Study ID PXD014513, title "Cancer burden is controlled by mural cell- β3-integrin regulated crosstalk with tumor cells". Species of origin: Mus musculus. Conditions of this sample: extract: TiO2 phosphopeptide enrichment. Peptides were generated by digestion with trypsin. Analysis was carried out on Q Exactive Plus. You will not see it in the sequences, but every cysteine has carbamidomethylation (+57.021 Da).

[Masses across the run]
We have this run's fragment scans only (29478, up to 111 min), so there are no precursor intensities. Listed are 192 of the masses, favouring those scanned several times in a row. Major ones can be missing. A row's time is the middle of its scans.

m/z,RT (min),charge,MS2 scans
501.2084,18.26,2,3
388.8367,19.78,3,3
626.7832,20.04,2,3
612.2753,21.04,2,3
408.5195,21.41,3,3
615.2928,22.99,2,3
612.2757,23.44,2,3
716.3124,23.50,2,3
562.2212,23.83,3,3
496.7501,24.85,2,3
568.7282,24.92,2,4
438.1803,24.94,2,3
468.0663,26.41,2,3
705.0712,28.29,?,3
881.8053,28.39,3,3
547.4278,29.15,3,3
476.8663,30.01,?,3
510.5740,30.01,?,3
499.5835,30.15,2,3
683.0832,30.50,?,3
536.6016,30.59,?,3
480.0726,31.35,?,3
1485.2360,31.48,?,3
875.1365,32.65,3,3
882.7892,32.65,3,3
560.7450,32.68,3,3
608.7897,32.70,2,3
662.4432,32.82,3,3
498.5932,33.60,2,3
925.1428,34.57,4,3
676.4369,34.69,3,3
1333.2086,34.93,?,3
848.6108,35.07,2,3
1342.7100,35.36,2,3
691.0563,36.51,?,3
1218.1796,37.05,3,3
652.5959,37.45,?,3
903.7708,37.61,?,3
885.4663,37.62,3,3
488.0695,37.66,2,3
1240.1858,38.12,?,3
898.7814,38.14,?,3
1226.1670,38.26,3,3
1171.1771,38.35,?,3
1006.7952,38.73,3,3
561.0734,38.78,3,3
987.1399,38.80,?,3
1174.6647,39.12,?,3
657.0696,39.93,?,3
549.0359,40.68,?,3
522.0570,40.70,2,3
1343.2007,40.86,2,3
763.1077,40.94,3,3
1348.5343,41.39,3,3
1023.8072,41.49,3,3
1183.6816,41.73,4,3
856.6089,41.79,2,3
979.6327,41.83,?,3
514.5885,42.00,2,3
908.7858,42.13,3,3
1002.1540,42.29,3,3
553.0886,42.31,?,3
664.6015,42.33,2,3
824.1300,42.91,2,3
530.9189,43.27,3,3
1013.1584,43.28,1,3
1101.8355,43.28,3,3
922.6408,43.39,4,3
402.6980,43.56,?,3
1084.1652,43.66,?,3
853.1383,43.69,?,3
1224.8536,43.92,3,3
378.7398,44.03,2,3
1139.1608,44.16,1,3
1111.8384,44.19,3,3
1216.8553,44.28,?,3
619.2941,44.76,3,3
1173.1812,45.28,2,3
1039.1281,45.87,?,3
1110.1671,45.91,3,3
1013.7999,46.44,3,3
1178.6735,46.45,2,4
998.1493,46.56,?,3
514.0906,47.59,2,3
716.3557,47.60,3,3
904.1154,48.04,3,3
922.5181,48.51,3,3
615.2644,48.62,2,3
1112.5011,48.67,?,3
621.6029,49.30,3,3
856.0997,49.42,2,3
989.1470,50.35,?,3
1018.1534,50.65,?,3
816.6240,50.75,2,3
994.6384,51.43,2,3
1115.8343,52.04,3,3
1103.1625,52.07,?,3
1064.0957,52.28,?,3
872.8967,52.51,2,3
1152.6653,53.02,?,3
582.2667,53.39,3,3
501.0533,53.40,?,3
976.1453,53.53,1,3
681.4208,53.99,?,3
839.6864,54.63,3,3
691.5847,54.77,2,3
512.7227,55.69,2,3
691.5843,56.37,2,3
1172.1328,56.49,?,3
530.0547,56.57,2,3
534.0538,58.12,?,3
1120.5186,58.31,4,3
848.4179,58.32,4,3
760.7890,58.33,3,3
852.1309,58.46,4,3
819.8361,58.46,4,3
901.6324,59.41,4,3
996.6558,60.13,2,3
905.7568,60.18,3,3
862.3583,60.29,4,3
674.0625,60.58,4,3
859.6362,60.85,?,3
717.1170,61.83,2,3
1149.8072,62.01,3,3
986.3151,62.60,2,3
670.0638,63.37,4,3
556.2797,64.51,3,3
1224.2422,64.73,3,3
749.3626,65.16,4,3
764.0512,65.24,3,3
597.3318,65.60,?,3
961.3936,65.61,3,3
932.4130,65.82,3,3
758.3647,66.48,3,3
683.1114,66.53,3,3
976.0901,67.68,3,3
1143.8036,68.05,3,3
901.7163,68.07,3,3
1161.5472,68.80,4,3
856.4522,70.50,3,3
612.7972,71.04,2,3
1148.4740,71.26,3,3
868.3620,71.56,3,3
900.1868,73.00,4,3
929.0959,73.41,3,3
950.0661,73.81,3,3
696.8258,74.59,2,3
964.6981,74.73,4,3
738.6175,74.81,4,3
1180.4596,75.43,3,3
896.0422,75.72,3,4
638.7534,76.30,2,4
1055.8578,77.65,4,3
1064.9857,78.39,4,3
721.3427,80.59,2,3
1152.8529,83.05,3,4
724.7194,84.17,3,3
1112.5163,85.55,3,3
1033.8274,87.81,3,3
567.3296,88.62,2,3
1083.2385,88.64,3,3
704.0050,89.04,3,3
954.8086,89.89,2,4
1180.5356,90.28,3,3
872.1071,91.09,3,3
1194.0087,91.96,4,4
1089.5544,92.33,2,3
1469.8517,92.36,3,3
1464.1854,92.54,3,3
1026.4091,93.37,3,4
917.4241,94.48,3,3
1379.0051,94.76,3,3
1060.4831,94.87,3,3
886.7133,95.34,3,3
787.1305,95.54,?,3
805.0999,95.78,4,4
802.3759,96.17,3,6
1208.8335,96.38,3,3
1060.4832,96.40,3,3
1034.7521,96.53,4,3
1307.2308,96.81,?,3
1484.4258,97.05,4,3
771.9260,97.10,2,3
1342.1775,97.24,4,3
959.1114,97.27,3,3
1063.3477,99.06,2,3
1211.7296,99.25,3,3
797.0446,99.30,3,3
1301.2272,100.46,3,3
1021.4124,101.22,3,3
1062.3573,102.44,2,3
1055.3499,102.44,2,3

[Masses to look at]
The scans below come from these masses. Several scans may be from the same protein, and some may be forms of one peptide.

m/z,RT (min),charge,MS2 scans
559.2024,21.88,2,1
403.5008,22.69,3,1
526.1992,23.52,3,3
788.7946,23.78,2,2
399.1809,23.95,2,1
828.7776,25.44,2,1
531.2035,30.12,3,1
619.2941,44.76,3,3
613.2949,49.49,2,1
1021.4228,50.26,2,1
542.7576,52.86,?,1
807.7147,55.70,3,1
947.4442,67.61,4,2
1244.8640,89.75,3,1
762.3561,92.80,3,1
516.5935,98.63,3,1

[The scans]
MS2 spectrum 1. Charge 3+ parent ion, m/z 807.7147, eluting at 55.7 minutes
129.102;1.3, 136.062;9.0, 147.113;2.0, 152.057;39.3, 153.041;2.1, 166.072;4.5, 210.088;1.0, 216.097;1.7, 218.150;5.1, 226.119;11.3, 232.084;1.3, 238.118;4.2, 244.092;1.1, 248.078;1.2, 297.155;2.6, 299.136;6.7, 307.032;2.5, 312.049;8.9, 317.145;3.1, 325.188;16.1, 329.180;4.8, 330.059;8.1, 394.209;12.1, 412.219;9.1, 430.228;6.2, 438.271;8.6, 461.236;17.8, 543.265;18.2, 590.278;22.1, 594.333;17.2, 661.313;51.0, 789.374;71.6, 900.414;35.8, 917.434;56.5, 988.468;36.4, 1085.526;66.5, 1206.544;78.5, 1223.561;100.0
Suggested sequence: LGSTAPQVLNTSS(ph)PAQQAENEAK
Probability correct: 40%
Lower-ranked matches: LGSTAPQVLNTS(ph)SPAQQAENEAK, 25%; LGSTAPQVLNT(ph)SSPAQQAENEAK, 20%
Protein: NSFL1 cofactor p47 (Nsfl1c, Q9CZ44)
Annotated peaks (top candidate): 789.37 y7; 1085.53 y10; 917.43 y8; 661.31 y6; 988.47 y9; 900.41 y8-NH3; 590.28 y5; 543.27 y10(2+); 461.24 y4; 325.19 int(PQV); 226.12 int(PQ); 412.22 b5-H2O; 438.27 int(PQVL); 430.23 b5; 218.15 y2; 329.18 y3-H2O; 317.15 int(GSTA); 297.16 int(APQ); 147.11 y1; 216.10 int(NT); 129.10 y1-H2O; 244.09 int(EN)

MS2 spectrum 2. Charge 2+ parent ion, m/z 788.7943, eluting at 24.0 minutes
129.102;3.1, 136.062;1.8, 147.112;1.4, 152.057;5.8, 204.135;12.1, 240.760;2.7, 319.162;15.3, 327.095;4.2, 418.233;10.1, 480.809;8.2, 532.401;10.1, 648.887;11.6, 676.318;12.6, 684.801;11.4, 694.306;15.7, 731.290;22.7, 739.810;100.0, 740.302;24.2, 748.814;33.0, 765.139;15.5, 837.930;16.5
Suggested sequence: KGTGDCS(ph)DEEVDGK
Probability correct: 55%
Lower-ranked matches: KGT(ph)GDCSDEEVDGK, 35%
Protein: Myosin-9 (Myh9, Q8VDD5)
Annotated peaks (top candidate): 739.81 p-H3PO4(2+); 319.16 y3; 676.32 y6; 204.14 y2; 418.23 y4; 129.10 y1-H2O; 147.11 y1

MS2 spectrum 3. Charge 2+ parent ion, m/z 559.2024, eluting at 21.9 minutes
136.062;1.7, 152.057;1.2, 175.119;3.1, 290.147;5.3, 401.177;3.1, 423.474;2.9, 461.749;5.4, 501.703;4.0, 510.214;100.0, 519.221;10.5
Suggested sequence: REDS(ph)MEDR
Probability correct: 90%
Protein: Cyclin-dependent kinase 11B (Cdk11b, P24788)
Annotated peaks: 510.21 p-H3PO4(2+); 290.15 y2; 175.12 y1; 401.18 b3

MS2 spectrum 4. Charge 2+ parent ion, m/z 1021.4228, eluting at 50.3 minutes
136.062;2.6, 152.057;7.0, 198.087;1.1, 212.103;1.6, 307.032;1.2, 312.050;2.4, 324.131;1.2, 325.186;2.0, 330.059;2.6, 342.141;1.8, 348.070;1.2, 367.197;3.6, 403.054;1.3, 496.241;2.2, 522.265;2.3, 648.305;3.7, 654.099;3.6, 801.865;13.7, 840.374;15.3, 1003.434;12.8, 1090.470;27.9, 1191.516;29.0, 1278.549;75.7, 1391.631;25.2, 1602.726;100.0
Suggested sequence: GS(ph)SQPNLSTSYSEQEYGK
Probability correct: 60%
Lower-ranked matches: GSS(ph)QPNLSTSYSEQEYGK, 35%
Protein: Epsin-2 (Epn2, Q8CHU3)
Annotated peaks (top candidate): 1602.73 y14; 1278.55 y11; 1191.52 y10; 1090.47 y9; 1391.63 y12; 840.37 y7; 801.87 y14(2+); 1003.43 y8; 367.20 y3; 496.24 y4; 325.19 int(PNL); 342.14 b4-H3PO4; 212.10 int(PN)

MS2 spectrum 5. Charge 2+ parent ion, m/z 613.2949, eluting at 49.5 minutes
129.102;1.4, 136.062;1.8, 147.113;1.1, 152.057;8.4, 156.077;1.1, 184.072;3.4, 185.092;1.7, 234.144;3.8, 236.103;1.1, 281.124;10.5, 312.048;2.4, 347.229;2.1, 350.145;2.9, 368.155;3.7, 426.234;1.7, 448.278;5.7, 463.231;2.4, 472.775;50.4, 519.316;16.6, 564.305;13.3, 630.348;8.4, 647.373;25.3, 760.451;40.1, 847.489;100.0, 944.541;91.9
Suggested sequence: S(ph)NPSIQATLSK
Probability correct: 99%
Protein: CREB-regulated transcription coactivator 3 (Crtc3, Q91X84)
Annotated peaks: 847.49 y8; 944.54 y9; 472.78 y9(2+); 760.45 y7; 647.37 y6; 519.32 y5; 564.31 p-H3PO4(2+); 281.12 b3-H3PO4; 630.35 y6-NH3; 448.28 y4; 234.14 y2; 368.16 b4-H3PO4; 184.07 b2-H3PO4; 347.23 y3; 426.23 int(PSIQ); 185.09 int(PS); 129.10 y1-H2O; 147.11 y1

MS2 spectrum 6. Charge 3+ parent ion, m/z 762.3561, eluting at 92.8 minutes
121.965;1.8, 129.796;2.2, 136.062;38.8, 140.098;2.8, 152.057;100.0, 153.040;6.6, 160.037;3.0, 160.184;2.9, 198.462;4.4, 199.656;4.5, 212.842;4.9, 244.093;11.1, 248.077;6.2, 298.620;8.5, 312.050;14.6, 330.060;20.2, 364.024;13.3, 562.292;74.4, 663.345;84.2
Suggested sequence: ENVSLLAEDLEES(ph)LTSSVGGR
Probability correct: 35%
Lower-ranked matches: ENVS(ph)LLAEDLEESLTSSVGGR, 25%
Protein: Nuclear pore complex protein Nup133 (Nup133, Q8R0G9), if the peptide is right
Annotated peaks (top candidate): 663.35 y7; 562.29 y6; 244.09 b2

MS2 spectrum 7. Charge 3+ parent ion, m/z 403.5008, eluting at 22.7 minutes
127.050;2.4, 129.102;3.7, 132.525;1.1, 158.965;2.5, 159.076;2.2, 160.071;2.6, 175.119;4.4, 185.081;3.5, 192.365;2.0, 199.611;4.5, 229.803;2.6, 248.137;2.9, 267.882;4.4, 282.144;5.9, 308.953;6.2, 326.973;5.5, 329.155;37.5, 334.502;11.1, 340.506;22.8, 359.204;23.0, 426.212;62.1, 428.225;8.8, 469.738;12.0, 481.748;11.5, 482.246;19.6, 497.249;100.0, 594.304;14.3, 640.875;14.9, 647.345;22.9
Suggested sequence: GDRPPCS(ph)PSR
Probability correct: 98%
Protein: Polypyrimidine tract-binding protein 3 (Ptbp3, Q8BHD7)
Annotated peaks: 426.21 b4; 329.16 b3; 359.20 y3; 469.74 y8-H3PO4(2+); 428.23 y4-H3PO4; 175.12 y1

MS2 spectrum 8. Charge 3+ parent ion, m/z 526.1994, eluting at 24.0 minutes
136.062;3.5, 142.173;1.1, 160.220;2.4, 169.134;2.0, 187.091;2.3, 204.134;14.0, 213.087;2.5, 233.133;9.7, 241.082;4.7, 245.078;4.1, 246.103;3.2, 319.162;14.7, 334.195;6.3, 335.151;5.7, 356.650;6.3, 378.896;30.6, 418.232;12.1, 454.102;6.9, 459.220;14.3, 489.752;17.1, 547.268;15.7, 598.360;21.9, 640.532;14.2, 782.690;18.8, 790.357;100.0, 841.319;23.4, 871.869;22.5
Suggested sequence: KGTGDCS(ph)DEEVDGK
Probability correct: 90%
Protein: Myosin-9 (Myh9, Q8VDD5)
Annotated peaks: 547.27 y5; 319.16 y3; 459.22 b5; 204.13 y2; 418.23 y4

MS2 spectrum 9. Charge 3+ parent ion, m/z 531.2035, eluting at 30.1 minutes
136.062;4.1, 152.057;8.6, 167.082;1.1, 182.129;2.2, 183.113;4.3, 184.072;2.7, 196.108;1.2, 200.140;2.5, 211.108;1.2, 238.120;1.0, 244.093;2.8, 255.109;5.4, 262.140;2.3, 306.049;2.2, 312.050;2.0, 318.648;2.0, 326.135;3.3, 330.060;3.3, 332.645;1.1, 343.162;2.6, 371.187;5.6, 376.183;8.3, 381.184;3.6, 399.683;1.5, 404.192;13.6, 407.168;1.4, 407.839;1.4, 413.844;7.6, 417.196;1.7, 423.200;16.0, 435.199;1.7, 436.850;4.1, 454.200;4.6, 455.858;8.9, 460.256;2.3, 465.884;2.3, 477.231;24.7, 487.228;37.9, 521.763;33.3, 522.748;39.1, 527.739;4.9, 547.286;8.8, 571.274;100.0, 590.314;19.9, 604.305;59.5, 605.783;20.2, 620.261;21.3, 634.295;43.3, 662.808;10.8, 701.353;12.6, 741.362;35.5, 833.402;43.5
Suggested sequence: AGGS(ph)PAS(ph)YHGSTSPR
Probability correct: 99%
Protein: Epsin-2 (Epn2, Q8CHU3)
Annotated peaks: 571.27 y11-H3PO4(2+); 604.31 y6; 522.75 y10-H3PO4(2+); 487.23 y9-H3PO4(2+); 741.36 y7; 620.26 y11(2+); 423.20 b6-H3PO4; 547.29 y5; 371.19 y7(2+); 255.11 b4-H3PO4; 460.26 y4
Further peaks fit a co-eluting peptide: QVDQLTNDK, charge 2, m/z 530.77; its peaks: 262.14 y2; 343.16 b3; 376.18 y3; 477.23 y4; 590.31 y5; 833.40 y7

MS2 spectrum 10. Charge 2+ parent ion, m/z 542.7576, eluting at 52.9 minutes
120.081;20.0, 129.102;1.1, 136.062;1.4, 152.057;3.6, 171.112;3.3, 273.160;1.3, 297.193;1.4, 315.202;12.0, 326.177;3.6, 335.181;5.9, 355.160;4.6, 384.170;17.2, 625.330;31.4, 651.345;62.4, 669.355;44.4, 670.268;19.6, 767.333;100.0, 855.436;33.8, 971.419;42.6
Suggested sequence: IGFPSTS(ph)PAK
Probability correct: 75%
Lower-ranked matches: IGFPS(ph)TSPAK, 15%; IGFPST(ph)SPAK, 10%
Protein: CAP-Gly domain-containing linker protein 2 (Clip2, Q9Z0H8)
Annotated peaks (top candidate): 767.33 y7; 669.36 y7-H3PO4; 971.42 y9; 120.08 F immonium; 384.17 y7(2+); 315.20 y3; 335.18 y7-H3PO4(2+); 171.11 b2; 297.19 y3-H2O; 129.10 y1-H2O

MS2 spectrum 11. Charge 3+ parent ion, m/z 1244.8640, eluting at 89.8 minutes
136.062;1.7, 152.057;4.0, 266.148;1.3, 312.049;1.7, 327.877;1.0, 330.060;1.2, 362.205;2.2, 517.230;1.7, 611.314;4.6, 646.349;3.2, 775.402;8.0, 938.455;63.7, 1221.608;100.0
Suggested sequence: SLNSDVS(ph)CPFLESDLAYSDDDTPSVYENGLSQK
Probability correct: 15%
Lower-ranked matches: SLNSDVSCPFLESDLAYS(ph)DDDTPSVYENGLSQK, 15%; SLNSDVSCPFLES(ph)DLAYSDDDTPSVYENGLSQK, 10%; SLNSDVSCPFLESDLAYSDDDT(ph)PSVYENGLSQK, 10%
Protein: ATPase family AAA domain-containing protein 2 (Atad2, G3X963), if the peptide is right
Annotated peaks (top candidate): 1221.61 y11; 938.46 y8; 775.40 y7; 611.31 y11(2+); 646.35 y6; 362.21 y3; 517.23 b5

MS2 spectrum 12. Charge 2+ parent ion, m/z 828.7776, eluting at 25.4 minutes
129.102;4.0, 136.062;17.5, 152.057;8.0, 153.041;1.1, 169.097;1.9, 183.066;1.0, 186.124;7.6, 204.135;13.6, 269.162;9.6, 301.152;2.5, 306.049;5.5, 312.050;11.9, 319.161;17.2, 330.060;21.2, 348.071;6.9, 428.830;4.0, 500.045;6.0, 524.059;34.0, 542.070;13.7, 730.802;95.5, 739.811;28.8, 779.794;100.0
Suggested sequence: KGT(ph)GDCS(ph)DEEVDGK
Probability correct: 90%
Protein: Myosin-9 (Myh9, Q8VDD5)
Annotated peaks: 779.79 p-H3PO4(2+); 319.16 y3; 204.14 y2; 269.16 b3-H3PO4; 186.12 b2; 129.10 y1-H2O; 301.15 y3-H2O; 169.10 b2-NH3

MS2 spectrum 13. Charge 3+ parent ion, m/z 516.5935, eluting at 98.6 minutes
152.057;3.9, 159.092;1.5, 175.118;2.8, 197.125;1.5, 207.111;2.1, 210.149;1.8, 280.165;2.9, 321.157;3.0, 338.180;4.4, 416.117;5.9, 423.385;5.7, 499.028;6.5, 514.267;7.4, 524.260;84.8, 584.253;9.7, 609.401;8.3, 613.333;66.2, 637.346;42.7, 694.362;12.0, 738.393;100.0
Suggested sequence: AYT(ph)PVVVTLWYR
Probability correct: 99%
Protein: Cyclin-dependent kinase 11B (Cdk11b, P24788)
Annotated peaks: 738.39 y5; 524.26 y3; 613.33 b6-H3PO4; 637.35 y4; 514.27 b5-H3PO4; 416.12 b3; 338.18 y2; 321.16 y2-NH3; 175.12 y1; 207.11 a2; 159.09 W immonium

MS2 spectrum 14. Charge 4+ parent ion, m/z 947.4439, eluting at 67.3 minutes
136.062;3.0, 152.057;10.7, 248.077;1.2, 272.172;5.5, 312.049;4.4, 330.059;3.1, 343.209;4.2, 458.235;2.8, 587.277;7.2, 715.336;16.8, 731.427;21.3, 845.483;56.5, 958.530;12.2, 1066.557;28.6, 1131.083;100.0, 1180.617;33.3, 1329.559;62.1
Suggested sequence: not identified

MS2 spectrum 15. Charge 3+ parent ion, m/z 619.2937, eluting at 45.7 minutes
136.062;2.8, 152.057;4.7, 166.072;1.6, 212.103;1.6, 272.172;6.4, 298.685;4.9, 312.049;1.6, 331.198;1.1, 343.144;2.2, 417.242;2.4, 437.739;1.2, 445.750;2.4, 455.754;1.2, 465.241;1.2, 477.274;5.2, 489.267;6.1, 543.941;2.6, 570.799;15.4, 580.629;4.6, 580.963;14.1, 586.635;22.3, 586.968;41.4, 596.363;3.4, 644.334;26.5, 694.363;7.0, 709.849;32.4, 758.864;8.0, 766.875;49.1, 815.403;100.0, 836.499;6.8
Suggested sequence: KPNMFYSGPAS(ph)PARPR
Probability correct: 95%
Protein: ATPase family AAA domain-containing protein 2 (Atad2, G3X963)
Annotated peaks: 815.40 y15-H3PO4(2+); 766.88 y14-H3PO4(2+); 586.97 p-H3PO4(3+) isotope; 709.85 y13-H3PO4(2+); 644.33 y12-H3PO4(2+); 586.64 p-H3PO4(3+); 570.80 y11-H3PO4(2+); 272.17 y2; 489.27 y10-H3PO4(2+); 298.69 y5(2+); 596.36 y5; 417.24 y8-H3PO4(2+); 445.75 y9-H3PO4(2+); 343.14 int(PNM); 212.10 int(PN)

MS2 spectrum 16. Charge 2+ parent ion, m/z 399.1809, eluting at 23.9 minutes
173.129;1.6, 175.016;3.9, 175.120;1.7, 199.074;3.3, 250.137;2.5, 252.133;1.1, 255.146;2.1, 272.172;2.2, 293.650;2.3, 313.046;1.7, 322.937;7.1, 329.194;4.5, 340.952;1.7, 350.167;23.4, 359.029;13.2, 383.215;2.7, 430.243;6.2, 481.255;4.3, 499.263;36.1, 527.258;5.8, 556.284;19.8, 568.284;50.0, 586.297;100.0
Suggested sequence: LSS(ph)TGPR
Probability correct: 95%
Protein: ATPase family AAA domain-containing protein 2 (Atad2, G3X963)
Annotated peaks: 586.30 y6-H3PO4; 499.26 y5-H3PO4; 430.24 y4; 329.19 y3; 250.14 y5-H3PO4(2+); 293.65 y6-H3PO4(2+); 272.17 y2; 255.15 y2-NH3; 175.12 y1; 173.13 a2

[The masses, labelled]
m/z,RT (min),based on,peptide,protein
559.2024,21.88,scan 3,REDS(ph)MEDR,Cdk11b
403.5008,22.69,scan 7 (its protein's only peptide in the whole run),GDRPPCS(ph)PSR,Ptbp3 (rests on one peptide)
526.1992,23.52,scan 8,KGTGDCS(ph)DEEVDGK,Myh9
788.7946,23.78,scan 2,KGTGDCS(ph)DEEVDGK (site uncertain),Myh9
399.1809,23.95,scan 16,LSS(ph)TGPR,Atad2
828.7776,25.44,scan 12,KGT(ph)GDCS(ph)DEEVDGK,Myh9
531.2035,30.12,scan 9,AGGS(ph)PAS(ph)YHGSTSPR,Epn2
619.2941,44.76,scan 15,KPNMFYSGPAS(ph)PARPR,Atad2
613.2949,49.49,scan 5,S(ph)NPSIQATLSK,Crtc3
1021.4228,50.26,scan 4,GS(ph)SQPNLSTSYSEQEYGK (site uncertain),Epn2
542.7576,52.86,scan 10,IGFPSTS(ph)PAK (site uncertain),Clip2
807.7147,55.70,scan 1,LGSTAPQVLNTSS(ph)PAQQAENEAK (site uncertain),Nsfl1c
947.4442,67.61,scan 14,no label,-
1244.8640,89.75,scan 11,SLNSDVS(ph)CPFLESDLAYSDDDTPSVYENGLSQK (only a guess),"Atad2, if the peptide is right"
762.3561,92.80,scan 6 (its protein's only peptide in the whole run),ENVSLLAEDLEES(ph)LTSSVGGR (only a guess),"Nup133, if the peptide is right (rests on one peptide)"
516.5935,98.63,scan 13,AYT(ph)PVVVTLWYR,Cdk11b

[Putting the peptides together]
- Scans 3 and 13: 2 peptides of Cyclin-dependent kinase 11B (Cdk11b, P24788). These scans cover residues 69-76 and 582-593 of its 784 residues.
- Scans 4 and 9: 2 peptides of Epsin-2 (Epn2, Q8CHU3). These scans cover residues 171-203 of its 595 residues.
- Scans 15 and 16: 2 peptides of ATPase family AAA domain-containing protein 2 (Atad2, G3X963). These scans cover residues 297-312 and 315-321 of its 1364 residues. Scan 11 may belong here too.